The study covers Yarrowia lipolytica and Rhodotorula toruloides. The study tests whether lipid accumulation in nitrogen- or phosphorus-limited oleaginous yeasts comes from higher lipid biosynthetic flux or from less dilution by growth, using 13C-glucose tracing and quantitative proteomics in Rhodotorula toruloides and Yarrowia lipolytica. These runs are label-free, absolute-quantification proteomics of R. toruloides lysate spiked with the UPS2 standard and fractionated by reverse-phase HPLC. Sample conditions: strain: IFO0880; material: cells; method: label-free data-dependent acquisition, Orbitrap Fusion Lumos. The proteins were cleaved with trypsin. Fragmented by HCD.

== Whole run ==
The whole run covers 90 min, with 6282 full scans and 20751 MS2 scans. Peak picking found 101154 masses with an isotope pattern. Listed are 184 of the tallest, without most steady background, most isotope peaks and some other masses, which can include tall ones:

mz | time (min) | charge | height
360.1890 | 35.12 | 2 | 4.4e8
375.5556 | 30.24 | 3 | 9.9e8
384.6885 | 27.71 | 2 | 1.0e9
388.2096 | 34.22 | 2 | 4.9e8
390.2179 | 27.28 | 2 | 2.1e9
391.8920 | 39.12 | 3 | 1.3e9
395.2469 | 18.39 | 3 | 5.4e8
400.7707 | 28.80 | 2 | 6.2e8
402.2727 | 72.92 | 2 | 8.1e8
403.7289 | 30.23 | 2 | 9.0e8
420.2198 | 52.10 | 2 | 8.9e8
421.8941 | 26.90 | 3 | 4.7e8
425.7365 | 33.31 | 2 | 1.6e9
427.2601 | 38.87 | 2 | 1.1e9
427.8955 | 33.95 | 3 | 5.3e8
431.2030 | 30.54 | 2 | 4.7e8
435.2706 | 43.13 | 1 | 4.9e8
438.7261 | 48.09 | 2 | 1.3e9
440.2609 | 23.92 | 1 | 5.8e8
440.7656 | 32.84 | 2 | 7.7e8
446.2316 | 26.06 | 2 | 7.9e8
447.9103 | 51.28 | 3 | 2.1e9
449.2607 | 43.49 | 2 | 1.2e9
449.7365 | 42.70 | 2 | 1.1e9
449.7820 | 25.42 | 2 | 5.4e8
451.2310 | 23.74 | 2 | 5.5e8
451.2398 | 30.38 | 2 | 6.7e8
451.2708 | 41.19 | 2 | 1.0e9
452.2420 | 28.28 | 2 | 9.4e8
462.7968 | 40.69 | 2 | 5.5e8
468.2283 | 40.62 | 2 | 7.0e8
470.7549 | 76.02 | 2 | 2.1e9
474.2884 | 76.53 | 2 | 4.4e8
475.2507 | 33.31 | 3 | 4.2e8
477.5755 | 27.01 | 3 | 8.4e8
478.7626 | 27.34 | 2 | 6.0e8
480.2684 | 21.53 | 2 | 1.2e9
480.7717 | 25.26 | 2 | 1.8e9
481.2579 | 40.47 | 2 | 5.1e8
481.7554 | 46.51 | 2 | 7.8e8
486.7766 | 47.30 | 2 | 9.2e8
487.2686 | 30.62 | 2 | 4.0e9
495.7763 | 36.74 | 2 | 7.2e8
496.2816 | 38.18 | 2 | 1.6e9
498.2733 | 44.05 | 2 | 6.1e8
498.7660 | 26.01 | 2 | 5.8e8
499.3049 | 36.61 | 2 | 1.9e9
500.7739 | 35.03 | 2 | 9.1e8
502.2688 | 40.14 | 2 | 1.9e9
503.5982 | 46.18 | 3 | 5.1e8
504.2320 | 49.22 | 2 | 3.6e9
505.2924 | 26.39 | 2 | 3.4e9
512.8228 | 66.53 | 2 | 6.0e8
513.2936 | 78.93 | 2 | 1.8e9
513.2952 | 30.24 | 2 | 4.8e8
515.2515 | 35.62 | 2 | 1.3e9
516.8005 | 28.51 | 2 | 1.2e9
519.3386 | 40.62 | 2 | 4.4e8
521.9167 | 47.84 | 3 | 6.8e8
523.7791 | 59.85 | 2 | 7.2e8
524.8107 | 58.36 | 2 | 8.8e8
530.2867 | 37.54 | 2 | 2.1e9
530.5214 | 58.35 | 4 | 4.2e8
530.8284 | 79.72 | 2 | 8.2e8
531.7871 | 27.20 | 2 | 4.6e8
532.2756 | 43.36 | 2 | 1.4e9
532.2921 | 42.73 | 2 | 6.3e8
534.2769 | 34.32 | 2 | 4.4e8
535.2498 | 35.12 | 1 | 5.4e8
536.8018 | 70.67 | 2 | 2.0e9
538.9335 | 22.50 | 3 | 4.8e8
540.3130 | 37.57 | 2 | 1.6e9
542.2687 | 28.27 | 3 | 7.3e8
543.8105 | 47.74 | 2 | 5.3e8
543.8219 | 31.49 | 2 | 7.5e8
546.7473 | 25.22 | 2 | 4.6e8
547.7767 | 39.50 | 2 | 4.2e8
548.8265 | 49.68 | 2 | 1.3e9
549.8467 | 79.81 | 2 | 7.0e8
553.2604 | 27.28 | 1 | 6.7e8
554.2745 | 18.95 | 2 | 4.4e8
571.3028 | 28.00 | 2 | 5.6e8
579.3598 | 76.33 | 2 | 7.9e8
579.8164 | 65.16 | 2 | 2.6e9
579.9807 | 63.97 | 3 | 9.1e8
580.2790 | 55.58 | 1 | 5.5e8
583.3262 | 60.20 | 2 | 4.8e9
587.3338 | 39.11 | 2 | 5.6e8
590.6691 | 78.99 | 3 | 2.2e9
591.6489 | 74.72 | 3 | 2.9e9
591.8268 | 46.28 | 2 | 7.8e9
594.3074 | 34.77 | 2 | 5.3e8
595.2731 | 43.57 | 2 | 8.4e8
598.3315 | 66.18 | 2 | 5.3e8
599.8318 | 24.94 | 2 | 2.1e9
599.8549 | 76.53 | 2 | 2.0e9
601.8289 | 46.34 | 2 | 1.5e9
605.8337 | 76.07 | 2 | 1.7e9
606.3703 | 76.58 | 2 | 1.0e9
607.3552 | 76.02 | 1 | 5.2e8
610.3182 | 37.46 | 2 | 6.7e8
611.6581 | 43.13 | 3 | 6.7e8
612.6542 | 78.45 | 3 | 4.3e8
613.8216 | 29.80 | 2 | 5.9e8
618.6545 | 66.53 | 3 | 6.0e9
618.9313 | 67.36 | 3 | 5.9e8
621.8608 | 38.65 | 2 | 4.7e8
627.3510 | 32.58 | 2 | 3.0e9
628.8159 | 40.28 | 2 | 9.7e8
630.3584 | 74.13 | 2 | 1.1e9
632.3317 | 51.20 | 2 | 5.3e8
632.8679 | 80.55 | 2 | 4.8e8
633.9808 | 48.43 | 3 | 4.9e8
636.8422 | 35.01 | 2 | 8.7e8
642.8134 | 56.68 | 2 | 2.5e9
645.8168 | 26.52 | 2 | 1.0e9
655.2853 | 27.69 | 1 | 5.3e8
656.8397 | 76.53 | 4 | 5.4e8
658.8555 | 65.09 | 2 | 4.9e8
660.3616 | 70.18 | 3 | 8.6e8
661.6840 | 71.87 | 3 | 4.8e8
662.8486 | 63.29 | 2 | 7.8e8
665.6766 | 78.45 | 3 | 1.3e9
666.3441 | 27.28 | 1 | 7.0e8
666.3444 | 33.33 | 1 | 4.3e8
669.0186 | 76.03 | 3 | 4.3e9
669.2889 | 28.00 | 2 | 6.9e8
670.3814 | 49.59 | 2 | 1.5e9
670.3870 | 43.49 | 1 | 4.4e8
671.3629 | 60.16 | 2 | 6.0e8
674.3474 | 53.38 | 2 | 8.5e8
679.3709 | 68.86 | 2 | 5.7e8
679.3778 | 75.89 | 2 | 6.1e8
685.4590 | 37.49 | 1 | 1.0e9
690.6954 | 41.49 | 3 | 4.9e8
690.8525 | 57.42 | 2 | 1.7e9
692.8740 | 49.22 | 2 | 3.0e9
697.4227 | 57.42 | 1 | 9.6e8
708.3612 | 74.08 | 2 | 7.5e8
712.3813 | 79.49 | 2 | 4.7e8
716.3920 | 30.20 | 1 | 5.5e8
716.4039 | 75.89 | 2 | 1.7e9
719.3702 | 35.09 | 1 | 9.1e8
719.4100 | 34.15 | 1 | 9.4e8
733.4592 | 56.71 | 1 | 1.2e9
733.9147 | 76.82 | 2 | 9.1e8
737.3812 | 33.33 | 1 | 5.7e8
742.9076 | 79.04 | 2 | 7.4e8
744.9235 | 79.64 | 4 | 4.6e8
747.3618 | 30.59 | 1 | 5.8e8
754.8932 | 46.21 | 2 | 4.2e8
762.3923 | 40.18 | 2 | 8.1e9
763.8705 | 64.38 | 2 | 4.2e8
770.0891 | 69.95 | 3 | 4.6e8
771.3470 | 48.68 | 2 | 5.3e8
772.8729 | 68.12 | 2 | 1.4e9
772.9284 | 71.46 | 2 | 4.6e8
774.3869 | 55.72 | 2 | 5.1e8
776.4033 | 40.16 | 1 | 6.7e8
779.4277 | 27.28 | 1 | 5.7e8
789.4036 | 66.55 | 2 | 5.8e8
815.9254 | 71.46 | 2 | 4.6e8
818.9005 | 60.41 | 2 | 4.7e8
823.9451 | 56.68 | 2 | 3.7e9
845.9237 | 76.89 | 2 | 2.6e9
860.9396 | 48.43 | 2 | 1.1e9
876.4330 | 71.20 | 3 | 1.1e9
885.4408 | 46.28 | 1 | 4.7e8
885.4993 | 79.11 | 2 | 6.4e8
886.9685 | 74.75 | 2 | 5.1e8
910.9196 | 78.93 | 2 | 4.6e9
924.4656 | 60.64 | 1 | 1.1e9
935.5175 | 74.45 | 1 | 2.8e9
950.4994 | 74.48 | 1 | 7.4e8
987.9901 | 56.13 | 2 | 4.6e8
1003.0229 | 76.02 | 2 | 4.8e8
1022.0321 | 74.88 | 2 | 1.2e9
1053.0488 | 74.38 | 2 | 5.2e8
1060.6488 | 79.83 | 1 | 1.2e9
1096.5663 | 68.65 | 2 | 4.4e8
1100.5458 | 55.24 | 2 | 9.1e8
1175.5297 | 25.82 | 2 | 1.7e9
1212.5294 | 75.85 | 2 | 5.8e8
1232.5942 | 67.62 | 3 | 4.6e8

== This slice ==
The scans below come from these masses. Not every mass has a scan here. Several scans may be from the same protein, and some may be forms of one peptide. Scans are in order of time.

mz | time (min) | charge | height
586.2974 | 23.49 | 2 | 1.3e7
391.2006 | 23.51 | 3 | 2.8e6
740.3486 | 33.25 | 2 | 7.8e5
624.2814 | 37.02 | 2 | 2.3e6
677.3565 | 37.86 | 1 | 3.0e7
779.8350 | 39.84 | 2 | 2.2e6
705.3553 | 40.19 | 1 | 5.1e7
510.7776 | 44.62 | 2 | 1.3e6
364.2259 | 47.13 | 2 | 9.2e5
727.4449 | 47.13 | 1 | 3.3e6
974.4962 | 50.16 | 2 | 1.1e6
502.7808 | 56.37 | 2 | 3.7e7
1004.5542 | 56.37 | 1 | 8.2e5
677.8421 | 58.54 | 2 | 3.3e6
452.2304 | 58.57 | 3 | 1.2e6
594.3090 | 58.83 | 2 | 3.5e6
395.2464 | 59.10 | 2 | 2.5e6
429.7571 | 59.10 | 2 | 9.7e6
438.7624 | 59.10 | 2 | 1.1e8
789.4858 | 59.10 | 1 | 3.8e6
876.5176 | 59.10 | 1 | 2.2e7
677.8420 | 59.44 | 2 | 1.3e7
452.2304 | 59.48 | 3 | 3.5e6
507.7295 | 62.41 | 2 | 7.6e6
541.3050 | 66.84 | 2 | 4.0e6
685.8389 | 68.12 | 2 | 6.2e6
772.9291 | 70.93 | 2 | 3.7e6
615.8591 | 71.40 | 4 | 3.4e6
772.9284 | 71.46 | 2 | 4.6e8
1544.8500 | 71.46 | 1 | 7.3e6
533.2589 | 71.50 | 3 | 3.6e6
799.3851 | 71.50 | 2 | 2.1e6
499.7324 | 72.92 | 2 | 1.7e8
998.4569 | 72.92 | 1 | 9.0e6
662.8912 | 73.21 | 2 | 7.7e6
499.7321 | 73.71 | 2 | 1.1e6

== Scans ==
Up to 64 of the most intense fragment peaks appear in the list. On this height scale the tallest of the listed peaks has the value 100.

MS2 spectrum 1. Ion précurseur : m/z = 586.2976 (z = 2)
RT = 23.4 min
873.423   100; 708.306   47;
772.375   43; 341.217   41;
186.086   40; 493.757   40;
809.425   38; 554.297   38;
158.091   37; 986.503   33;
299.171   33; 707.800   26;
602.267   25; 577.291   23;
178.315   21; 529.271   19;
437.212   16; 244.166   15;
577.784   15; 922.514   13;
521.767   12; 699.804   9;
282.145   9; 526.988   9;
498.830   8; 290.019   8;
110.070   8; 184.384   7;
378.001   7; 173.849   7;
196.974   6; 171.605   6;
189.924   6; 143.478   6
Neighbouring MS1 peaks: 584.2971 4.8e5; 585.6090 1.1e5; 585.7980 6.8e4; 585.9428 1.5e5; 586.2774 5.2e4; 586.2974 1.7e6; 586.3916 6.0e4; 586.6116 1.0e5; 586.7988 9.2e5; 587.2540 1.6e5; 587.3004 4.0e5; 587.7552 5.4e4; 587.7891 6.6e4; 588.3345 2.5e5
Rank 1: NALTGLHM[+15.9949]GGGK (fairly confident, 90%)
Source protein: Glutamate dehydrogenase (AAT19DRAFT_12248, A0A2T0AFQ8)
Assigned peaks: 602.27 (y6) | 772.38 (y8) | 873.42 (y9) | 437.21 (y9^2) | 986.50 (y10) | 493.76 (y10^2) | 529.27 (y11^2) | 186.09 (b2) | 299.17 (b3) | 809.43 (y9-CH4SO) | 282.15 (b3-NH3) | 158.09 (a2) | 554.30 (precursor-CH4SO^2) | 577.29 (precursor-H2O^2) | 577.78 (precursor-NH3^2) | 110.07 (imm(H))

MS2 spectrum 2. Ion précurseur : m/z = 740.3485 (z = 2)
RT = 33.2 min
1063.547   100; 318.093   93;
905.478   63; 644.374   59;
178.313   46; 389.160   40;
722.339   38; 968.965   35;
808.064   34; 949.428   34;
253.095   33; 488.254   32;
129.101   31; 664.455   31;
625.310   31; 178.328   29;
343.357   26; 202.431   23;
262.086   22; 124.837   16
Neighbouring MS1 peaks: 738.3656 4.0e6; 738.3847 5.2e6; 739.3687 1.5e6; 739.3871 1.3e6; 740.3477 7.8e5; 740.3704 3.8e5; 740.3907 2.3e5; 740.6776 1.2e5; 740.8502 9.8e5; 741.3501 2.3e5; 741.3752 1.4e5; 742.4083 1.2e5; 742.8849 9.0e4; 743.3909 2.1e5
Rank 1: SDDVGTSSSPATSLR (fairly confident, 90%)
Source protein: Uncharacterized protein (FGENESH: predicted gene_1.605, A0A0K3C513)
Assigned peaks: 644.37 (y6) | 905.48 (y9) | 1063.55 (y11) | 318.09 (b3)

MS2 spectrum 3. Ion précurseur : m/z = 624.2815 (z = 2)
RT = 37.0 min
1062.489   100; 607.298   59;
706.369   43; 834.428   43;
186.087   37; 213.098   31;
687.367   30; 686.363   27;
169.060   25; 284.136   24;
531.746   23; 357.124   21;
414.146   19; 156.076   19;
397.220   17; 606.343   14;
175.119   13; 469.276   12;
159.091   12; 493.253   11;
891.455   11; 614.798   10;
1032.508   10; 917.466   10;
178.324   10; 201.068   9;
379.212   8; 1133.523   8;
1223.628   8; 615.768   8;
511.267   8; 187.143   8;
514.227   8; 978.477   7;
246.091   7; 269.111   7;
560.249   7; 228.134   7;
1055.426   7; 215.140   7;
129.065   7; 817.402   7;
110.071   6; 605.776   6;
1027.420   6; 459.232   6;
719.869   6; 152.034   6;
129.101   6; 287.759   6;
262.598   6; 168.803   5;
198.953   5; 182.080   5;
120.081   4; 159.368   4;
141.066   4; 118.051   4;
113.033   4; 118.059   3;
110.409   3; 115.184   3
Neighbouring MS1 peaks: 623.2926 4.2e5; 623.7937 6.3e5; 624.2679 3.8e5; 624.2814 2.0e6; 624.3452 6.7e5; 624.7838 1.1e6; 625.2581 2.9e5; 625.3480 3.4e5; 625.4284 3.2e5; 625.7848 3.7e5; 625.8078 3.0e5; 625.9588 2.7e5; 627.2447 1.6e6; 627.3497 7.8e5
Rank 1: GQC[+125.0477]QVNNGFR (confident, 99%)
Source protein: Glutamate dehydrogenase (AAT19DRAFT_12248, A0A2T0AFQ8)
Assigned peaks: 175.12 (y1) | 379.21 (y3) | 493.25 (y4) | 607.30 (y5) | 706.37 (y6) | 834.43 (y7) | 1062.49 (y8) | 531.75 (y8^2) | 186.09 (b2) | 414.15 (b3) | 817.40 (y7-NH3) | 169.06 (b2-NH3) | 615.77 (precursor-NH3^2) | 228.13 (int. QV) | 357.12 (int. QC[+125.0477]) | 120.08 (imm(F))

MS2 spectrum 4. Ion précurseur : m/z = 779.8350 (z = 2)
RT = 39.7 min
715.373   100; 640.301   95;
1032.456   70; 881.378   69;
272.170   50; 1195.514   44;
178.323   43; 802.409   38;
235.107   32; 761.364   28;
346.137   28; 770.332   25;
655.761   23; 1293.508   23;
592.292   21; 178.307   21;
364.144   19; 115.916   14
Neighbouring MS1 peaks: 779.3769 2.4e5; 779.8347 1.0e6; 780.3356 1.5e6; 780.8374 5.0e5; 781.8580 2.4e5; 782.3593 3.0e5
Rank 1: DFTYDDSPPATSSR (fairly confident, 90%)
Source protein: BY PROTMAP: gi|472585715|gb|EMS23266.1| zinc finger, C2H2-type transcription factor [Rhodosporidium toruloides NP11] gi|647400597|emb|CDR46214.1| RHTO0S12e01662g1_1 [Rhodosporidium toruloides] (FGENESH: predicted gene_14.217, A0A0K3CU97)
Assigned peaks: 715.37 (y7) | 802.41 (y8) | 1032.46 (y10) | 1195.51 (y11) | 364.14 (b3) | 346.14 (b3-H2O) | 235.11 (a2)

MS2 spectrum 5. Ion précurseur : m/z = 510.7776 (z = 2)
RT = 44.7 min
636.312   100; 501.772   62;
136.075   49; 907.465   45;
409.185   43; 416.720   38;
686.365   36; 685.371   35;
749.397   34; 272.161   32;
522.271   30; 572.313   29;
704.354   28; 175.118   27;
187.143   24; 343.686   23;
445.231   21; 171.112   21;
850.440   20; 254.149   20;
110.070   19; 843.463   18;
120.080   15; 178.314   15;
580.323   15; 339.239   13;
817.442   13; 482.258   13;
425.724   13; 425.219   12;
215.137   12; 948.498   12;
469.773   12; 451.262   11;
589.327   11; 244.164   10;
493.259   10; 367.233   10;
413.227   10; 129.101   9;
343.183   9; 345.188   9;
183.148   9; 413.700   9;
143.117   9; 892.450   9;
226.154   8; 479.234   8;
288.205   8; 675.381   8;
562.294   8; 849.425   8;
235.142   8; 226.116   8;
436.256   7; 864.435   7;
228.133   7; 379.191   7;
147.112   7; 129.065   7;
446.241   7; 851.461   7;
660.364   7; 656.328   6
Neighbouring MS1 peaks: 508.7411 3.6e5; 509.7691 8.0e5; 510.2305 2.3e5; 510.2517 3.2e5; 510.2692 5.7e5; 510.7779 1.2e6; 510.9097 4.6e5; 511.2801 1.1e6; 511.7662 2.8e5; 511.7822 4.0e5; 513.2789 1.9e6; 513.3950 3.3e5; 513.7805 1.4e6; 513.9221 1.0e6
Rank 1: LGTLNLSM[+15.9949]R (confident, 99%)
Source protein: histone deacetylase (AAT19DRAFT_13938, A0A2T0AAC2)
Assigned peaks: 175.12 (y1) | 409.19 (y3) | 522.27 (y4) | 636.31 (y5) | 749.40 (y6) | 850.44 (y7) | 425.72 (y7^2) | 907.47 (y8) | 171.11 (b2) | 272.16 (b3) | 345.19 (y3-CH4SO) | 572.31 (y5-CH4SO) | 416.72 (y7-H2O^2) | 843.46 (y8-CH4SO) | 445.23 (y8-H2O^2) | 254.15 (b3-H2O) | 367.23 (b4-H2O) | 482.26 (b5-NH3) | 143.12 (a2) | 244.16 (a3) | 501.77 (precursor-H2O^2) | 187.14 (int. TL-CO) | 215.14 (int. TL) | 228.13 (int. LN)

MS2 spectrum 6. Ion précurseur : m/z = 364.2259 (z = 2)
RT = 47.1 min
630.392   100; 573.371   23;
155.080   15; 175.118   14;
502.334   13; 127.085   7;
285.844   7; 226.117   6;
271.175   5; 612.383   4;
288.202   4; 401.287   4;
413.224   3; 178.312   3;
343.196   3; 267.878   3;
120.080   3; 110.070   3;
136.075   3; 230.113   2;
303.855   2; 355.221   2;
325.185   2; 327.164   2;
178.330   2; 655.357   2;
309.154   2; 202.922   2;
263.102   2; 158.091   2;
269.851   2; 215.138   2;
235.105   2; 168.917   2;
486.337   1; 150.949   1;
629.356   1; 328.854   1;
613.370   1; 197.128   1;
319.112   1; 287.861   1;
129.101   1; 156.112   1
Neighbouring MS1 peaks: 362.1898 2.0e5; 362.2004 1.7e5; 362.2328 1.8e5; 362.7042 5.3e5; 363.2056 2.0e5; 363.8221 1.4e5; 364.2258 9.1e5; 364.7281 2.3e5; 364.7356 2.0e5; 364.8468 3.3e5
Rank 1: PGATILR (confident, 99%)
Source protein: Argininosuccinate synthase (RHTO0S_04e10814g, A0A061AQK2)
Assigned peaks: 175.12 (y1) | 288.20 (y2) | 401.29 (y3) | 502.33 (y4) | 573.37 (y5) | 630.39 (y6) | 155.08 (b2) | 226.12 (b3) | 327.16 (b4) | 158.09 (y1-NH3) | 271.18 (y2-NH3) | 612.38 (y6-H2O) | 613.37 (y6-NH3) | 309.15 (b4-H2O) | 127.09 (a2) | 355.22 (precursor-H2O^2) | 197.13 (int. TI-H2O) | 215.14 (int. TI) | 230.11 (int. GAT) | 343.20 (int. GATI)

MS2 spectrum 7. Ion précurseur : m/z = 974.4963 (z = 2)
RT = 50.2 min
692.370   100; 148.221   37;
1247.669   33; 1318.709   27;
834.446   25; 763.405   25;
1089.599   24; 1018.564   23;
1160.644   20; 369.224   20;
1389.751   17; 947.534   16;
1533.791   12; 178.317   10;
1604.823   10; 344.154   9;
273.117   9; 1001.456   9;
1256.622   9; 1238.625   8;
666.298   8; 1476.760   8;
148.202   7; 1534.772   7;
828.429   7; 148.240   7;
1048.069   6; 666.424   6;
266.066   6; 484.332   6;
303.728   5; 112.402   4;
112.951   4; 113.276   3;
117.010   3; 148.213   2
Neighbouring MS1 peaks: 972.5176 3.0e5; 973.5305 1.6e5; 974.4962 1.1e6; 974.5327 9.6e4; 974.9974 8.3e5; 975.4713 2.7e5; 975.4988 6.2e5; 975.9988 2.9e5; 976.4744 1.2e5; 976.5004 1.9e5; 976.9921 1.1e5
Rank 1: NSAAAGSAASAAALAAPPEPPR (confident, 99%)
Source protein: BY PROTMAP: gi|472585715|gb|EMS23266.1| zinc finger, C2H2-type transcription factor [Rhodosporidium toruloides NP11] gi|647400597|emb|CDR46214.1| RHTO0S12e01662g1_1 [Rhodosporidium toruloides] (FGENESH: predicted gene_14.217, A0A0K3CU97)
Assigned peaks: 369.22 (y3) | 692.37 (y6) | 763.41 (y7) | 834.45 (y8) | 947.53 (y9) | 1018.56 (y10) | 1089.60 (y11) | 1160.64 (y12) | 1247.67 (y13) | 1318.71 (y14) | 1389.75 (y15) | 1476.76 (y16) | 1533.79 (y17) | 1604.82 (y18) | 273.12 (b3) | 344.15 (b4) | 1001.46 (b13) | 1256.62 (b16) | 1238.63 (b16-H2O)

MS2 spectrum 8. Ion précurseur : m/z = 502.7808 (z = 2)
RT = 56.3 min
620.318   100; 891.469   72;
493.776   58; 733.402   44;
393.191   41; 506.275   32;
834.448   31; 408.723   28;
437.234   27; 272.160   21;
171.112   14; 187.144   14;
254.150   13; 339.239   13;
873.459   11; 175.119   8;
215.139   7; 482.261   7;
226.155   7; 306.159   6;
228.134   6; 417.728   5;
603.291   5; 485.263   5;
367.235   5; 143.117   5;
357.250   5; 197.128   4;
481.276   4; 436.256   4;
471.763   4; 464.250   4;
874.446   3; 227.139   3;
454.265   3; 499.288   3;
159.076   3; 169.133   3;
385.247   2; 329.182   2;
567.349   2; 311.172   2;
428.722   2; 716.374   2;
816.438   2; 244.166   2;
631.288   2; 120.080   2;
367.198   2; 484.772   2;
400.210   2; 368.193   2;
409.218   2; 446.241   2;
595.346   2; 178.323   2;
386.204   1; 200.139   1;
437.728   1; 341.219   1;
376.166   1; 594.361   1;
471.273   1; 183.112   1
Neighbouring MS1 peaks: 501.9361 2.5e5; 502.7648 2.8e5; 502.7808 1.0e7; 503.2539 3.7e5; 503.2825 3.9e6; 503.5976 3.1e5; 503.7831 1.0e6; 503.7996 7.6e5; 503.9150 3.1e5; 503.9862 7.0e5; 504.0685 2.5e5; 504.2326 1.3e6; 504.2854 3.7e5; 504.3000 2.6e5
Against scan 5, this peptide measures about 15.99 Da lighter. The peaks in common include that scan's b2, b3 and y1. Moved by the same mass: that scan's y3 to 393.19, y4 to 506.28, y5 to 620.32, y6 to 733.40, y7 to 834.45.
Rank 1: LGTLNLSMR (confident, 99%)
Source protein: histone deacetylase (AAT19DRAFT_13938, A0A2T0AAC2)
Assigned peaks: 175.12 (y1) | 306.16 (y2) | 393.19 (y3) | 506.28 (y4) | 620.32 (y5) | 733.40 (y6) | 834.45 (y7) | 417.73 (y7^2) | 891.47 (y8) | 446.24 (y8^2) | 171.11 (b2) | 272.16 (b3) | 385.25 (b4) | 499.29 (b5) | 376.17 (y3-NH3) | 603.29 (y5-NH3) | 716.37 (y6-NH3) | 816.44 (y7-H2O) | 408.72 (y7-H2O^2) | 409.22 (y7-NH3^2) | 873.46 (y8-H2O) | 874.45 (y8-NH3) | 437.23 (y8-H2O^2) | 437.73 (y8-NH3^2) | 254.15 (b3-H2O) | 367.24 (b4-H2O) | 481.28 (b5-H2O) | 482.26 (b5-NH3) | 594.36 (b6-H2O) | 595.35 (b6-NH3) | 143.12 (a2) | 244.17 (a3) | 357.25 (a4) | 493.78 (precursor-H2O^2) | 159.08 (int. GT) | 187.14 (int. TL-CO) | 197.13 (int. TL-H2O) | 200.14 (int. LN-CO) | 215.14 (int. TL) | 228.13 (int. LN) | 311.17 (int. TLN-H2O) | 329.18 (int. TLN) | 341.22 (int. LNL) | 386.20 (int. GTLN)

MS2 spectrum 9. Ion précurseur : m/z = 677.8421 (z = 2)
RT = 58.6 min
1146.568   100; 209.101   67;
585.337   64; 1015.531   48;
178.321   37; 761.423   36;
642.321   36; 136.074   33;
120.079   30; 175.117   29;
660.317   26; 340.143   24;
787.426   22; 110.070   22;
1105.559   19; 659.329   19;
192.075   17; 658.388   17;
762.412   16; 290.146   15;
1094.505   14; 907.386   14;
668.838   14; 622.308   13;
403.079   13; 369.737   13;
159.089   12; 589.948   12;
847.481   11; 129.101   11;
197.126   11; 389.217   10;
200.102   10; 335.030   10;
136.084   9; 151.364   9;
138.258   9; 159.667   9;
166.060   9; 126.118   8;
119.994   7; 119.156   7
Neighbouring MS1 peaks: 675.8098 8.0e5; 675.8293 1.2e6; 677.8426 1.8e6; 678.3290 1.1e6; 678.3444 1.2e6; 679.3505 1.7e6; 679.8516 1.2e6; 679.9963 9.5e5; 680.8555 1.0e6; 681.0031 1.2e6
Rank 1: AHMDLEGLVVDR (confident, 99%)
Source protein: Argininosuccinate synthase (RHTO0S_04e10814g, A0A061AQK2)
Assigned peaks: 175.12 (y1) | 290.15 (y2) | 389.22 (y3) | 658.39 (y6) | 787.43 (y7) | 1015.53 (y9) | 1146.57 (y10) | 642.32 (y11^2) | 209.10 (b2) | 340.14 (b3) | 668.84 (precursor-H2O^2) | 110.07 (imm(H))

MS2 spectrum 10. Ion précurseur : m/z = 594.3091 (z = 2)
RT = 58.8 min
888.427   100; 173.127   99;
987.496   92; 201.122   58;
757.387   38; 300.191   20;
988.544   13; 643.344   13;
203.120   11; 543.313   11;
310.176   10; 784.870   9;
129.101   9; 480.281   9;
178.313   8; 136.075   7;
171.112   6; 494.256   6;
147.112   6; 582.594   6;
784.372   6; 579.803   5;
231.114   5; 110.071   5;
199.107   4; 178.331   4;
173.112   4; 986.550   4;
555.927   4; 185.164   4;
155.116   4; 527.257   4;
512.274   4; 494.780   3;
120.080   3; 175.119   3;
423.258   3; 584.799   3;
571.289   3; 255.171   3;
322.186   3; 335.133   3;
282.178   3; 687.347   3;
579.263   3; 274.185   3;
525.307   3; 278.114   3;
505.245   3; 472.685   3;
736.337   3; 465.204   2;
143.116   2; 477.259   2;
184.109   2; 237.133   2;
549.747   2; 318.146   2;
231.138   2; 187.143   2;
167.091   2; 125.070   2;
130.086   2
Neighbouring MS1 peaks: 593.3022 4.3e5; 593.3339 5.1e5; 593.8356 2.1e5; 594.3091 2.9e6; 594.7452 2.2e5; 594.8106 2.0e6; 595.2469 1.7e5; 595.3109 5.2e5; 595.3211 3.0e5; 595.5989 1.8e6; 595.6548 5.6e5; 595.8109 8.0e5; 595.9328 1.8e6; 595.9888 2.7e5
Rank 1: SLVMNYGLYK (confident, 99%)
Source protein: histone deacetylase (AAT19DRAFT_13938, A0A2T0AAC2)
Assigned peaks: 147.11 (y1) | 310.18 (y2) | 423.26 (y3) | 480.28 (y4) | 643.34 (y5) | 757.39 (y6) | 888.43 (y7) | 987.50 (y8) | 494.26 (y8^2) | 201.12 (b2) | 300.19 (b3) | 129.10 (y1-H2O) | 130.09 (y1-NH3) | 282.18 (b3-H2O) | 173.13 (a2) | 143.12 (int. GL-CO) | 171.11 (int. GL) | 203.12 (int. VM-CO) | 231.11 (int. VM) | 278.11 (int. NY) | 335.13 (int. NYG) | 136.08 (imm(Y))

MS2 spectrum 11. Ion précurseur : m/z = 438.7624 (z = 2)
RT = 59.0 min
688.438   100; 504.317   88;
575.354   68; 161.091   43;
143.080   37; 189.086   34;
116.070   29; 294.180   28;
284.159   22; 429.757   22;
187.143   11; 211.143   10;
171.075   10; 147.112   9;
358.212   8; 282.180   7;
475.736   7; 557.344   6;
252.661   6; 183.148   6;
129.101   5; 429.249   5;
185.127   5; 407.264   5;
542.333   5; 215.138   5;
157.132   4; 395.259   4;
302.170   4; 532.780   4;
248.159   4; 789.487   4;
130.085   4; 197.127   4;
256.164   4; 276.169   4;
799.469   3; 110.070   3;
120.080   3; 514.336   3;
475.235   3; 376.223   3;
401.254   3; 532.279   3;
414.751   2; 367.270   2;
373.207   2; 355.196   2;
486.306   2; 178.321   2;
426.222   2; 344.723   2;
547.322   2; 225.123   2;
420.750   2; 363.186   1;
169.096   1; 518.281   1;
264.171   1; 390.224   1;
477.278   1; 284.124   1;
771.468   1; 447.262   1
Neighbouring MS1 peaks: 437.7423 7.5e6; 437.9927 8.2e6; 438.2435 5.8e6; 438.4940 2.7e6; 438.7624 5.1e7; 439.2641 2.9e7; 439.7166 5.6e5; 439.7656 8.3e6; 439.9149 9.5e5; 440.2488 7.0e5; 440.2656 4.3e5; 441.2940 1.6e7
Rank 1: STLAPLFK (confident, 99%)
Source protein: Glutamate dehydrogenase (AAT19DRAFT_12248, A0A2T0AFQ8)
Assigned peaks: 147.11 (y1) | 294.18 (y2) | 407.26 (y3) | 504.32 (y4) | 252.66 (y4^2) | 575.35 (y5) | 688.44 (y6) | 344.72 (y6^2) | 789.49 (y7) | 189.09 (b2) | 302.17 (b3) | 373.21 (b4) | 129.10 (y1-H2O) | 130.09 (y1-NH3) | 276.17 (y2-H2O) | 486.31 (y4-H2O) | 771.47 (y7-H2O) | 171.08 (b2-H2O) | 284.16 (b3-H2O) | 355.20 (b4-H2O) | 161.09 (a2) | 429.76 (precursor-H2O^2) | 157.13 (int. LA-CO) | 169.10 (int. AP) | 183.15 (int. PL-CO) | 185.13 (int. LA) | 187.14 (int. TL-CO) | 197.13 (int. TL-H2O) | 211.14 (int. PL) | 215.14 (int. TL) | 282.18 (int. LAP) | 358.21 (int. PLF) | 429.25 (int. APLF) | 120.08 (imm(F))

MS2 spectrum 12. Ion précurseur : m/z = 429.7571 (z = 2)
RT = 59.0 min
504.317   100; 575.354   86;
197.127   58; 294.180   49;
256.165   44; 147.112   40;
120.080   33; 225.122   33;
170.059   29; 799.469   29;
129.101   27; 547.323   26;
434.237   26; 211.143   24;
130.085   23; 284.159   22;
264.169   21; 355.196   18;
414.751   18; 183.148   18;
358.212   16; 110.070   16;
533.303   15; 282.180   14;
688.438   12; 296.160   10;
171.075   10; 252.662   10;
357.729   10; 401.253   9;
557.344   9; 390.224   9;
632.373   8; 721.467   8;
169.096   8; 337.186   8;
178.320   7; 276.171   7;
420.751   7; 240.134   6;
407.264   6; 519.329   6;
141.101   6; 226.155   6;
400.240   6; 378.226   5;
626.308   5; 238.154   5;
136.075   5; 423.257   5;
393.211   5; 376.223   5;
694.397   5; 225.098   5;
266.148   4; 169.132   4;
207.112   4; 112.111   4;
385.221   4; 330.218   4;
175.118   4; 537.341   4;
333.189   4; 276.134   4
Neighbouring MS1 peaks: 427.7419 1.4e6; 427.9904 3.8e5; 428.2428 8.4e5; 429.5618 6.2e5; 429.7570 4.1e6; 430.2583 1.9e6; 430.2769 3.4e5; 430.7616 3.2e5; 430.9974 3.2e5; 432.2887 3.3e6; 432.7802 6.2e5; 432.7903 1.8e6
Against scan 11, the neutral mass is about 18.01 Da lighter. Shared peaks include that scan's y1, y2, y3, y4, y4^2, y5 and y6. Moved by the same mass: scan 11's b2 to 171.08, b3 to 284.16, b4 to 355.20.
Rank 1: ST[-18.0106]LAPLFK (tentative, 55%); alternatively S[-18.0106]TLAPLFK (doubtful, 35%)
These differ only in where the modification sits.
Source protein: Glutamate dehydrogenase (AAT19DRAFT_12248, A0A2T0AFQ8)
Assigned peaks for the leading candidate: 147.11 (y1) | 294.18 (y2) | 407.26 (y3) | 504.32 (y4) | 252.66 (y4^2) | 575.35 (y5) | 688.44 (y6) | 171.08 (b2) | 284.16 (b3) | 355.20 (b4) | 129.10 (y1-H2O) | 130.09 (y1-NH3) | 276.17 (y2-H2O) | 266.15 (b3-H2O) | 337.19 (b4-H2O) | 434.24 (b5-H2O) | 547.32 (b6-H2O) | 256.17 (a3) | 420.75 (precursor-H2O^2) | 141.10 (int. AP-CO) | 169.10 (int. AP) | 169.13 (int. T[-18.0106]L-CO) | 183.15 (int. PL-CO) | 197.13 (int. T[-18.0106]L) | 211.14 (int. PL) | 282.18 (int. LAP) | 358.21 (int. PLF) | 120.08 (imm(F))

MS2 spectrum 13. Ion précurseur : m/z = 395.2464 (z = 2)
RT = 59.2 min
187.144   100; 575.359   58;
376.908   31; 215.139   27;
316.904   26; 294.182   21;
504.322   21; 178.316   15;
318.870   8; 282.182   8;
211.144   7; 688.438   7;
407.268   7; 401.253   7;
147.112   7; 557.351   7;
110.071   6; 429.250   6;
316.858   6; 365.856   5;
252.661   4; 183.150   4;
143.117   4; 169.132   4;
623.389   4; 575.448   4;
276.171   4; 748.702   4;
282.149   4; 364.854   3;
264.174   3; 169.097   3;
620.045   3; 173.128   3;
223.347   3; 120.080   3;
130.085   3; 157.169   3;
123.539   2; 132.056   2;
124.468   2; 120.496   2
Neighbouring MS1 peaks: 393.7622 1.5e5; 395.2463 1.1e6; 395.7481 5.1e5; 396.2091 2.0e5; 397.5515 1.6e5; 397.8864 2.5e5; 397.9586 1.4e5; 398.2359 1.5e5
Against scan 11, this peptide measures about 87.03 Da lighter. The two peak together, so the shorter may have broken off the longer in the ion source. Shared peaks include that scan's y1, y2, y3, y4, y4^2, y5 and y6. Shifted by that mass: scan 11's b3 to 215.14 (b2 here).
Rank 1: TLAPLFK (confident, 99%)
Source protein: Glutamate dehydrogenase (AAT19DRAFT_12248, A0A2T0AFQ8)
Assigned peaks: 147.11 (y1) | 294.18 (y2) | 407.27 (y3) | 504.32 (y4) | 252.66 (y4^2) | 575.36 (y5) | 688.44 (y6) | 215.14 (b2) | 130.09 (y1-NH3) | 276.17 (y2-H2O) | 187.14 (a2) | 169.10 (int. AP) | 183.15 (int. PL-CO) | 211.14 (int. PL) | 282.18 (int. LAP) | 429.25 (int. APLF) | 120.08 (imm(F))

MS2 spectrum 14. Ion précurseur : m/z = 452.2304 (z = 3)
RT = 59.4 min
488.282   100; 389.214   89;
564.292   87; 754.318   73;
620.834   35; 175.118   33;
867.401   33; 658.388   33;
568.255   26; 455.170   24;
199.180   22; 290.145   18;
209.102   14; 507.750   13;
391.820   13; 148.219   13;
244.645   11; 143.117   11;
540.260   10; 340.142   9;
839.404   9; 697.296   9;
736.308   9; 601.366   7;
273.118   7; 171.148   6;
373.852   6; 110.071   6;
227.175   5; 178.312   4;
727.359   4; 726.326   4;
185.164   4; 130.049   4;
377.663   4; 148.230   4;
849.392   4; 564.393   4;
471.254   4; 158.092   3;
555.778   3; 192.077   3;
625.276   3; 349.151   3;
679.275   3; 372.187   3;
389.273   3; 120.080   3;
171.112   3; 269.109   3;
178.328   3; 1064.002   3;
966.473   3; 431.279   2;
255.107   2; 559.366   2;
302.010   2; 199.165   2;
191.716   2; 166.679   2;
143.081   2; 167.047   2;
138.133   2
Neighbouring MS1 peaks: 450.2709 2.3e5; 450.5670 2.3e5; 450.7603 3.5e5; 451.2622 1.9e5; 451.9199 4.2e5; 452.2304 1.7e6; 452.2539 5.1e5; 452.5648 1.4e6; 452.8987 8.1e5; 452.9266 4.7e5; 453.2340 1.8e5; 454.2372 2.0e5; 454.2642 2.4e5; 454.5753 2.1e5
The same neutral mass as scan 9, at another charge. Recurring here: that scan's b2, b3, y1, y2, y3 and y6.
Rank 1: AHMDLEGLVVDR (confident, 99%)
Source protein: Argininosuccinate synthase (RHTO0S_04e10814g, A0A061AQK2)
Assigned peaks: 175.12 (y1) | 290.15 (y2) | 389.21 (y3) | 488.28 (y4) | 244.65 (y4^2) | 601.37 (y5) | 658.39 (y6) | 209.10 (b2) | 340.14 (b3) | 455.17 (b4) | 568.26 (b5) | 697.30 (b6) | 349.15 (b6^2) | 754.32 (b7) | 377.66 (b7^2) | 867.40 (b8) | 966.47 (b9) | 158.09 (y1-NH3) | 273.12 (y2-NH3) | 372.19 (y3-NH3) | 471.25 (y4-NH3) | 736.31 (b7-H2O) | 849.39 (b8-H2O) | 540.26 (a5) | 726.33 (a7) | 839.40 (a8) | 143.12 (int. GL-CO) | 171.11 (int. GL) | 269.11 (int. HM) | 110.07 (imm(H))

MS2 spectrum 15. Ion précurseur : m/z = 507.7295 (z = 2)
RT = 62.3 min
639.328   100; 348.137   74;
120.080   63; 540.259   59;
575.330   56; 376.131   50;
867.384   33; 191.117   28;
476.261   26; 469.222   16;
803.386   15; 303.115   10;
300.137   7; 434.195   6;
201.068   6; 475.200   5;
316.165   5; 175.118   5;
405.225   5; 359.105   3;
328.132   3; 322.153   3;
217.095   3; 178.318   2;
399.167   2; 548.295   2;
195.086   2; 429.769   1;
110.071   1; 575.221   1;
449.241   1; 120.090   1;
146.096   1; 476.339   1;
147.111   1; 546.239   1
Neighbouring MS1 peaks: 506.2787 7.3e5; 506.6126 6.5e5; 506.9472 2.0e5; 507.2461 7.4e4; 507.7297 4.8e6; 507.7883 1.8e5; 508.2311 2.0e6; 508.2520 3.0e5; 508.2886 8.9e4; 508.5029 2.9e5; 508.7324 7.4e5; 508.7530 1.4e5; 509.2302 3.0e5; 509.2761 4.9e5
Rank 1: FC[+125.0477]VAFM[+15.9949]R (confident, 99%)
Source protein: Glutamate dehydrogenase (AAT19DRAFT_12248, A0A2T0AFQ8)
Assigned peaks: 175.12 (y1) | 322.15 (y2) | 469.22 (y3) | 540.26 (y4) | 639.33 (y5) | 867.38 (y6) | 434.20 (y6^2) | 376.13 (b2) | 475.20 (b3) | 546.24 (b4) | 405.23 (y3-CH4SO) | 476.26 (y4-CH4SO) | 575.33 (y5-CH4SO) | 803.39 (y6-CH4SO) | 348.14 (a2) | 300.14 (int. C[+125.0477]V-CO) | 328.13 (int. C[+125.0477]V) | 399.17 (int. C[+125.0477]VA) | 120.08 (imm(F))

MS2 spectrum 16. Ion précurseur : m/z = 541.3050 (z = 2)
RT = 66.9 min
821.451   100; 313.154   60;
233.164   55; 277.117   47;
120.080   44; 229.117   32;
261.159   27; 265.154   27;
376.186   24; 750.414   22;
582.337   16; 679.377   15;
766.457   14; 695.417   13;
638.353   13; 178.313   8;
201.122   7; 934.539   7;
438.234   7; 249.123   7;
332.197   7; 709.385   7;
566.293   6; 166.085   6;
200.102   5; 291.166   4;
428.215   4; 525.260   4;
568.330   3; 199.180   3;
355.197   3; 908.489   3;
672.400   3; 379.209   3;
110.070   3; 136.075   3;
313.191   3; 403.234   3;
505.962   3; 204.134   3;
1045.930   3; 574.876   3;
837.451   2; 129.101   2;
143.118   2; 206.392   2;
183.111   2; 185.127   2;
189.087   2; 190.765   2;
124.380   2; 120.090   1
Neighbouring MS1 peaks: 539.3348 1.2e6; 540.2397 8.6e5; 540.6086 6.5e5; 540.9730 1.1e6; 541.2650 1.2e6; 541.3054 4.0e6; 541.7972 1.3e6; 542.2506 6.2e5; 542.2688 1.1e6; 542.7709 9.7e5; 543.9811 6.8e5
Rank 1: FLAALQFGSK (confident, 99%)
Source protein: chitin synthase (FGENESH: predicted gene_1.126, A0A0K3C723)
Assigned peaks: 291.17 (y3) | 438.23 (y4) | 566.29 (y5) | 679.38 (y6) | 750.41 (y7) | 821.45 (y8) | 934.54 (y9) | 261.16 (b2) | 332.20 (b3) | 403.23 (b4) | 129.10 (y1-H2O) | 233.16 (a2) | 185.13 (int. LA) | 120.08 (imm(F))

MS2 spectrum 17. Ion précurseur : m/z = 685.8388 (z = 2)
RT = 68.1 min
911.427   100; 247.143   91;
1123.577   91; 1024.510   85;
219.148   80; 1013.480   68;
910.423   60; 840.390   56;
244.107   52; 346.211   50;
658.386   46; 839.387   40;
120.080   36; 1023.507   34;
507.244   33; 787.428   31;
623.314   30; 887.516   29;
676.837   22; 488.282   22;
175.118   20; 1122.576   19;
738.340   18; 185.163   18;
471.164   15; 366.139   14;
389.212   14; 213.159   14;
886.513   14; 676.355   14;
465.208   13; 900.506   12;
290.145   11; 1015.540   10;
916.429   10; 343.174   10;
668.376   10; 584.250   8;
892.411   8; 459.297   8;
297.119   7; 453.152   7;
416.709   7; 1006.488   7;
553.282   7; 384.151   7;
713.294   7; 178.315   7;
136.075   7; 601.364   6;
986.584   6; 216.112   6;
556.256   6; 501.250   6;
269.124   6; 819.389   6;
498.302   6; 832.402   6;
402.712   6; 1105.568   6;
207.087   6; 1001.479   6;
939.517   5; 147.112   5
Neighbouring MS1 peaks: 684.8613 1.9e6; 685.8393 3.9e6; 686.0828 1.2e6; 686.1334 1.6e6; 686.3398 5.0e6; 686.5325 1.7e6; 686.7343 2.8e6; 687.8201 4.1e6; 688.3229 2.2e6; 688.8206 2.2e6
Against scan 9, the neutral mass is about 15.99 Da heavier. Recurring here: scan 9's y1, y2, y3, y6, y7 and y9.
Rank 1: AHM[+15.9949]DLEGLVVDR (confident, 98%)
Source protein: Argininosuccinate synthase (RHTO0S_04e10814g, A0A061AQK2)
Assigned peaks: 175.12 (y1) | 290.15 (y2) | 389.21 (y3) | 488.28 (y4) | 601.36 (y5) | 658.39 (y6) | 787.43 (y7) | 900.51 (y8) | 1015.54 (y9) | 471.16 (b4) | 584.25 (b5) | 713.29 (b6) | 453.15 (b4-H2O) | 556.26 (a5) | 676.84 (precursor-H2O^2)

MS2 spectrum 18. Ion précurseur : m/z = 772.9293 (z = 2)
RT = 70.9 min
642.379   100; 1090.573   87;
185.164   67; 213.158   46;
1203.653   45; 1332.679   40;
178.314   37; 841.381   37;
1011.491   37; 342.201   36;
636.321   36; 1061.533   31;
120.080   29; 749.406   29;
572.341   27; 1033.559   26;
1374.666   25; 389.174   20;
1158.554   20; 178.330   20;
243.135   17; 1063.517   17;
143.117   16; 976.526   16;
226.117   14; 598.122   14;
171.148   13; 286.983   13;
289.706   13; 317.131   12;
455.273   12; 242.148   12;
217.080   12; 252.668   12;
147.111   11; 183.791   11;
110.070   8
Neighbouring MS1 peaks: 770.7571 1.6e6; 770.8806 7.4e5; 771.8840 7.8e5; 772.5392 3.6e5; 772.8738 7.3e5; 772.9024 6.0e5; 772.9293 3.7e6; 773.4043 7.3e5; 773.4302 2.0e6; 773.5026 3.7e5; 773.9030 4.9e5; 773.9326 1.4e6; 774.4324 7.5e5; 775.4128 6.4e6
Rank 1: VIELGGQVLSLSDSK (confident, 99%)
Source protein: Glutamate dehydrogenase (AAT19DRAFT_12248, A0A2T0AFQ8)
Assigned peaks: 147.11 (y1) | 636.32 (y6) | 749.41 (y7) | 976.53 (y9) | 1033.56 (y10) | 1090.57 (y11) | 1203.65 (y12) | 1332.68 (y13) | 213.16 (b2) | 342.20 (b3) | 185.16 (a2) | 243.14 (int. IE)

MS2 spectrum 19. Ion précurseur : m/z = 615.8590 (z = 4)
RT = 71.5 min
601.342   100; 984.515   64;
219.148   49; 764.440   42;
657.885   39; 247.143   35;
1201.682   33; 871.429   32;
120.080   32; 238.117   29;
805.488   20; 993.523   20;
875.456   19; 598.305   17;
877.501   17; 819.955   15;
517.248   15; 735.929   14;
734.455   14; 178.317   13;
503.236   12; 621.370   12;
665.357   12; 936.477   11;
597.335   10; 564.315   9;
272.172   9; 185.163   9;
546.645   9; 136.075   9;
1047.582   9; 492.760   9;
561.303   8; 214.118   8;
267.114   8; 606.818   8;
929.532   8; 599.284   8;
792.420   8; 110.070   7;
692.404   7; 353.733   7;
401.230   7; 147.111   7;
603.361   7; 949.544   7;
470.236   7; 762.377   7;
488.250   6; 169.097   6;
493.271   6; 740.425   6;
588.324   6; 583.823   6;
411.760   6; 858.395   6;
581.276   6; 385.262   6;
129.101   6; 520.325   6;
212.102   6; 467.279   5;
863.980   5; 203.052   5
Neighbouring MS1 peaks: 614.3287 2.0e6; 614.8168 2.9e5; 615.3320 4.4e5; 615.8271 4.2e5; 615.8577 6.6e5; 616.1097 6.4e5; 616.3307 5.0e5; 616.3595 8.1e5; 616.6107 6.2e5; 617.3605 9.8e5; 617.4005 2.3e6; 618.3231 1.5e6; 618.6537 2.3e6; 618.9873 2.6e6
Rank 1: LLGHVTIAQGGVLPNIHQNLLPR (confident, 99%)
Source protein: Histone H2A (HTA1, Q6C4I6, Yarrowia lipolytica)
Assigned peaks: 272.17 (y2) | 385.26 (y3) | 877.50 (y7) | 1201.68 (y10) | 601.34 (y10^2) | 401.23 (y10^3) | 657.89 (y11^2) | 764.44 (y14^2) | 863.98 (y16^2) | 520.33 (b5) | 621.37 (b6) | 734.46 (b7) | 805.49 (b8) | 467.28 (b9^2) | 1047.58 (b11) | 735.93 (b15^2) | 819.96 (y15-NH3^2) | 603.36 (b6-H2O) | 214.12 (int. GGV) | 110.07 (imm(H))

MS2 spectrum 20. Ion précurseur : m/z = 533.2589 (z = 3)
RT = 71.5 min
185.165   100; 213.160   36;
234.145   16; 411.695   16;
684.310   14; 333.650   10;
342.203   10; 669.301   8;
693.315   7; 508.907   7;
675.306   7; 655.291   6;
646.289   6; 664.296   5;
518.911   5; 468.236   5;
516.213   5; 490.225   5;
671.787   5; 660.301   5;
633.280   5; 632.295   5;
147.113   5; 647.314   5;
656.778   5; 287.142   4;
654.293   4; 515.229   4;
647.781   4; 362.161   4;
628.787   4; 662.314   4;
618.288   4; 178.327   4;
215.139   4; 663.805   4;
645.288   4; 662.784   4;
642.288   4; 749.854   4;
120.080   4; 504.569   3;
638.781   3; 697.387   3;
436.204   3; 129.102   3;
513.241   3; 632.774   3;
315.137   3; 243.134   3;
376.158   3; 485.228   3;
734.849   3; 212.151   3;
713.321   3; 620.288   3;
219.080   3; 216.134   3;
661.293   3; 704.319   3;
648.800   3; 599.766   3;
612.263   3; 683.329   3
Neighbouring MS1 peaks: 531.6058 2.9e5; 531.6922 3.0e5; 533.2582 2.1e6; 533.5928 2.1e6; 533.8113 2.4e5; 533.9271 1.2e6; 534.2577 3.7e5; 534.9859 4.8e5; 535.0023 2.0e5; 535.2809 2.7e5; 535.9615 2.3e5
Against scan 18, this peptide measures about 52.91 Da heavier. Recurring here: that scan's b2, b3 and y1.
Rank 1: VIELGGQVLSLSDSK with an iron(III) ion in place of three protons (+52.911 Da) (unlocalised) (fairly confident, 90%)
Source protein: Glutamate dehydrogenase (AAT19DRAFT_12248, A0A2T0AFQ8)
Assigned peaks: 147.11 (y1) | 234.15 (y2) | 515.23 (y9^2) | 628.79 (y12^2) | 693.32 (y13^2) | 749.85 (y14^2) | 213.16 (b2) | 342.20 (b3) | 697.39 (b7) | 129.10 (y1-H2O) | 216.13 (y2-H2O) | 684.31 (y13-H2O^2) | 185.17 (a2) | 215.14 (int. IE-CO) | 243.13 (int. IE)

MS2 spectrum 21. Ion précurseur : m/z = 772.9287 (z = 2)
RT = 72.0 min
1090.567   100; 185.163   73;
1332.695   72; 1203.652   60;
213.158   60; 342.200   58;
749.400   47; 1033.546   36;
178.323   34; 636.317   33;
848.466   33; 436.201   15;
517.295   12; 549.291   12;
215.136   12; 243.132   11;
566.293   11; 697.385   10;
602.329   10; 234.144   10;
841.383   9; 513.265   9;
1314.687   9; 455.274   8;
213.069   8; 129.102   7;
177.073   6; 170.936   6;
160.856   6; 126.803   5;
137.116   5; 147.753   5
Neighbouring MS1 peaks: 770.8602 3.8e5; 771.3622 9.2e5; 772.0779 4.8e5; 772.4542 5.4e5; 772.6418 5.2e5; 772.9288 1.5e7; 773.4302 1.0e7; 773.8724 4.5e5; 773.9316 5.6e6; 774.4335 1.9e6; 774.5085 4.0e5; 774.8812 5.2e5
The same precursor as scan 18. Shared peaks include scan 18's b2, b3, y6, y7, y10, y11, y12 and y13.
Rank 1: VIELGGQVLSLSDSK (confident, 99%)
Source protein: Glutamate dehydrogenase (AAT19DRAFT_12248, A0A2T0AFQ8)
Assigned peaks: 234.14 (y2) | 436.20 (y4) | 636.32 (y6) | 749.40 (y7) | 848.47 (y8) | 1033.55 (y10) | 1090.57 (y11) | 1203.65 (y12) | 602.33 (y12^2) | 1332.70 (y13) | 213.16 (b2) | 342.20 (b3) | 697.39 (b7) | 129.10 (y1-H2O) | 1314.69 (y13-H2O) | 185.16 (a2) | 215.14 (int. IE-CO) | 243.13 (int. IE)

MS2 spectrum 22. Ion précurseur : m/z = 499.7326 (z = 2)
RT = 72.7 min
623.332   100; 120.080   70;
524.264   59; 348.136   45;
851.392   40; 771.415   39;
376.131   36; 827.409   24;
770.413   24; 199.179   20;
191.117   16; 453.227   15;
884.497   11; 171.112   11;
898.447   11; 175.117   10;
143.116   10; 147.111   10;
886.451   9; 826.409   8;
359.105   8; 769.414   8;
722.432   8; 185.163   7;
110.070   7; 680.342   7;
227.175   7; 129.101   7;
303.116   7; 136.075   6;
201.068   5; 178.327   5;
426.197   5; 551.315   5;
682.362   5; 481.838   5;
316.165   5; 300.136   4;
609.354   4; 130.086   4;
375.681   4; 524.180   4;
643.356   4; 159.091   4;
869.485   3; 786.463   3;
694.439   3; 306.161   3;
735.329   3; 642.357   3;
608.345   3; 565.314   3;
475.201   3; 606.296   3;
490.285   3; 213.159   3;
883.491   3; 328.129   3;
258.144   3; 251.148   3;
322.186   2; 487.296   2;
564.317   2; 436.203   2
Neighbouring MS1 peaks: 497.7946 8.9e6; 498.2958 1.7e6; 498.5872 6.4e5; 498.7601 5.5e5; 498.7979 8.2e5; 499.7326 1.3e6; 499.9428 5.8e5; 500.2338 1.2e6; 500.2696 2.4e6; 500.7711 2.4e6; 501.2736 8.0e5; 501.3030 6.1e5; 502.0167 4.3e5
Compared with scan 15, this peptide measures about 15.99 Da lighter. The peaks in common include that scan's b2, b3 and y1. Shifted by that mass: scan 15's y2 to 306.16, y3 to 453.23, y4 to 524.26, y5 to 623.33, y6 to 851.39.
Rank 1: FC[+125.0477]VAFMR (confident, 99%)
Source protein: Glutamate dehydrogenase (AAT19DRAFT_12248, A0A2T0AFQ8)
Assigned peaks: 175.12 (y1) | 306.16 (y2) | 453.23 (y3) | 524.26 (y4) | 623.33 (y5) | 851.39 (y6) | 426.20 (y6^2) | 376.13 (b2) | 475.20 (b3) | 436.20 (y3-NH3) | 348.14 (a2) | 143.12 (int. VA-CO) | 171.11 (int. VA) | 300.14 (int. C[+125.0477]V-CO) | 328.13 (int. C[+125.0477]V) | 120.08 (imm(F))

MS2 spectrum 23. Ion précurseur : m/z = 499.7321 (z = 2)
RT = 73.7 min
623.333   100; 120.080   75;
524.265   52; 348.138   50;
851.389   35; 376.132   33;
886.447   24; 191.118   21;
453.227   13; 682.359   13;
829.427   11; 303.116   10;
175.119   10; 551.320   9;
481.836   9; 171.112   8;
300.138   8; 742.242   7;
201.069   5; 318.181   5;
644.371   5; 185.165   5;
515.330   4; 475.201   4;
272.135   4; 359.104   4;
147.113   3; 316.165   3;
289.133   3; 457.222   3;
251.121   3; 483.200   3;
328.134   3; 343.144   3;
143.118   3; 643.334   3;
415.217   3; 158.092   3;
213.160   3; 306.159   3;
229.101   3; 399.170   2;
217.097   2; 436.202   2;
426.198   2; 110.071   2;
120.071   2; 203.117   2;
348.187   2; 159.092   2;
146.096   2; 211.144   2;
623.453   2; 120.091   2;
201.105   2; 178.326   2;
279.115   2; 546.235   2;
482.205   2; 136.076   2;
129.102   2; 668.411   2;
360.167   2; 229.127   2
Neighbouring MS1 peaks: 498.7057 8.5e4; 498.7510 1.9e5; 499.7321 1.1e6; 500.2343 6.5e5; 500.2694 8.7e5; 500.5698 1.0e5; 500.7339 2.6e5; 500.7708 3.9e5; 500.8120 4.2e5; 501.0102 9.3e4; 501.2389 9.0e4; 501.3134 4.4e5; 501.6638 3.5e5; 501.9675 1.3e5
The same precursor as scan 22. Shared peaks include that scan's b3, y1, y2, y3, y4, y5, y6 and y6^2.
Rank 1: FC[+125.0477]VAFMR (confident, 99%)
Source protein: Glutamate dehydrogenase (AAT19DRAFT_12248, A0A2T0AFQ8)
Assigned peaks: 175.12 (y1) | 306.16 (y2) | 453.23 (y3) | 524.27 (y4) | 623.33 (y5) | 851.39 (y6) | 426.20 (y6^2) | 376.13 (b2) | 475.20 (b3) | 546.24 (b4) | 158.09 (y1-NH3) | 289.13 (y2-NH3) | 436.20 (y3-NH3) | 348.14 (a2) | 143.12 (int. VA-CO) | 171.11 (int. VA) | 251.12 (int. FM-CO) | 279.12 (int. FM) | 300.14 (int. C[+125.0477]V-CO) | 318.18 (int. VAF) | 328.13 (int. C[+125.0477]V) | 399.17 (int. C[+125.0477]VA) | 120.08 (imm(F))

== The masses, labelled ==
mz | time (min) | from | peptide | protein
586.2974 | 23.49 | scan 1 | NALTGLHM[+15.9949]GGGK | Glutamate dehydrogenase (A0A2T0AFQ8)
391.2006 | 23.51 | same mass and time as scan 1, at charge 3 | NALTGLHM[+15.9949]GGGK | Glutamate dehydrogenase (A0A2T0AFQ8)
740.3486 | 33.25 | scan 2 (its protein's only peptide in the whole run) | SDDVGTSSSPATSLR | Uncharacterized protein (A0A0K3C513) (rests on one peptide)
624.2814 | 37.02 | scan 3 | GQC[+125.0477]QVNNGFR | Glutamate dehydrogenase (A0A2T0AFQ8)
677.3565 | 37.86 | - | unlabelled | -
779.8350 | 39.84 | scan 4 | DFTYDDSPPATSSR | BY PROTMAP: gi|472585715|gb|EMS23266.1| zinc finger, C2H2-type transcription factor [Rhodosporidium toruloides NP11] gi|647400597|emb|CDR46214.1| RHTO0S12e01662g1_1 [Rhodosporidium toruloides] (A0A0K3CU97)
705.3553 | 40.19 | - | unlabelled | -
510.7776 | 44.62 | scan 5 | LGTLNLSM[+15.9949]R | histone deacetylase (A0A2T0AAC2)
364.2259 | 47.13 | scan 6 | PGATILR | Argininosuccinate synthase (A0A061AQK2)
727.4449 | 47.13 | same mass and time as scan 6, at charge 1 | PGATILR | Argininosuccinate synthase (A0A061AQK2)
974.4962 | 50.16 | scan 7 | NSAAAGSAASAAALAAPPEPPR | BY PROTMAP: gi|472585715|gb|EMS23266.1| zinc finger, C2H2-type transcription factor [Rhodosporidium toruloides NP11] gi|647400597|emb|CDR46214.1| RHTO0S12e01662g1_1 [Rhodosporidium toruloides] (A0A0K3CU97)
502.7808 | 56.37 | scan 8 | LGTLNLSMR | histone deacetylase (A0A2T0AAC2)
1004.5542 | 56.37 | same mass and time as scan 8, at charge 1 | LGTLNLSMR | histone deacetylase (A0A2T0AAC2)
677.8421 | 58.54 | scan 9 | AHMDLEGLVVDR | Argininosuccinate synthase (A0A061AQK2)
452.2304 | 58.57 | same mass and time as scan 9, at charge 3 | AHMDLEGLVVDR | Argininosuccinate synthase (A0A061AQK2)
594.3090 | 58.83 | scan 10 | SLVMNYGLYK | histone deacetylase (A0A2T0AAC2)
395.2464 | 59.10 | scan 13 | TLAPLFK | Glutamate dehydrogenase (A0A2T0AFQ8)
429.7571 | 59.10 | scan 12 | ST[-18.0106]LAPLFK (site uncertain) | Glutamate dehydrogenase (A0A2T0AFQ8)
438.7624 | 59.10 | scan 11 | STLAPLFK | Glutamate dehydrogenase (A0A2T0AFQ8)
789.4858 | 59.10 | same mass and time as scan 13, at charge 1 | TLAPLFK | Glutamate dehydrogenase (A0A2T0AFQ8)
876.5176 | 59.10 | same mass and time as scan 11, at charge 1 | STLAPLFK | Glutamate dehydrogenase (A0A2T0AFQ8)
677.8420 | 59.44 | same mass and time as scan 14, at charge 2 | AHMDLEGLVVDR | Argininosuccinate synthase (A0A061AQK2)
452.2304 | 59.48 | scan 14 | AHMDLEGLVVDR | Argininosuccinate synthase (A0A061AQK2)
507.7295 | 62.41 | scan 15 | FC[+125.0477]VAFM[+15.9949]R | Glutamate dehydrogenase (A0A2T0AFQ8)
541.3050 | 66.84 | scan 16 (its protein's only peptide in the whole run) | FLAALQFGSK | chitin synthase (A0A0K3C723) (rests on one peptide)
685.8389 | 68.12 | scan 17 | AHM[+15.9949]DLEGLVVDR | Argininosuccinate synthase (A0A061AQK2)
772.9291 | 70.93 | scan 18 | VIELGGQVLSLSDSK | Glutamate dehydrogenase (A0A2T0AFQ8)
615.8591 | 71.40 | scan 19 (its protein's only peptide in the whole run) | LLGHVTIAQGGVLPNIHQNLLPR | HTA1 (rests on one peptide)
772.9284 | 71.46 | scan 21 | VIELGGQVLSLSDSK | Glutamate dehydrogenase (A0A2T0AFQ8)
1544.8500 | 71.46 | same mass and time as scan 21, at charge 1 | VIELGGQVLSLSDSK | Glutamate dehydrogenase (A0A2T0AFQ8)
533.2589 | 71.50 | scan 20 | VIELGGQVLSLSDSK plus an iron(III) ion in place of three protons (+52.911 Da), site not determined | Glutamate dehydrogenase (A0A2T0AFQ8)
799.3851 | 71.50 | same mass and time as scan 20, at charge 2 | VIELGGQVLSLSDSK, carrying an iron(III) ion in place of three protons (+52.911 Da) at an undetermined site | Glutamate dehydrogenase (A0A2T0AFQ8)
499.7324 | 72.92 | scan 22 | FC[+125.0477]VAFMR | Glutamate dehydrogenase (A0A2T0AFQ8)
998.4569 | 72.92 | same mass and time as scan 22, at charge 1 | FC[+125.0477]VAFMR | Glutamate dehydrogenase (A0A2T0AFQ8)
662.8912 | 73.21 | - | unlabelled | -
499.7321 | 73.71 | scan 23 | FC[+125.0477]VAFMR | Glutamate dehydrogenase (A0A2T0AFQ8)

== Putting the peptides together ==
- Scans 1, 3, 11, 12, 13, 15, 18, 20, 21, 22 and 23: 6 peptides of Glutamate dehydrogenase (AAT19DRAFT_12248, A0A2T0AFQ8). These scans cover residues 23-30, 53-62, 98-109, 127-133 and 233-247 of its 444 residues.
- Scans 4 and 7: 2 peptides of BY PROTMAP: gi|472585715|gb|EMS23266.1| zinc finger, C2H2-type transcription factor [Rhodosporidium toruloides NP11] gi|647400597|emb|CDR46214.1| RHTO0S12e01662g1_1 [Rhodosporidium toruloides] (FGENESH: predicted gene_14.217, A0A0K3CU97). These scans cover residues 85-106 and 794-807 of its 883 residues.
- Scans 5, 8 and 10: 2 peptides of histone deacetylase (AAT19DRAFT_13938, A0A2T0AAC2). These scans cover residues 45-54 and 288-296 of its 601 residues.
- Scans 6, 9, 14 and 17: 2 peptides of Argininosuccinate synthase (RHTO0S_04e10814g, A0A061AQK2). These scans cover residues 300-306 and 308-319 of its 442 residues.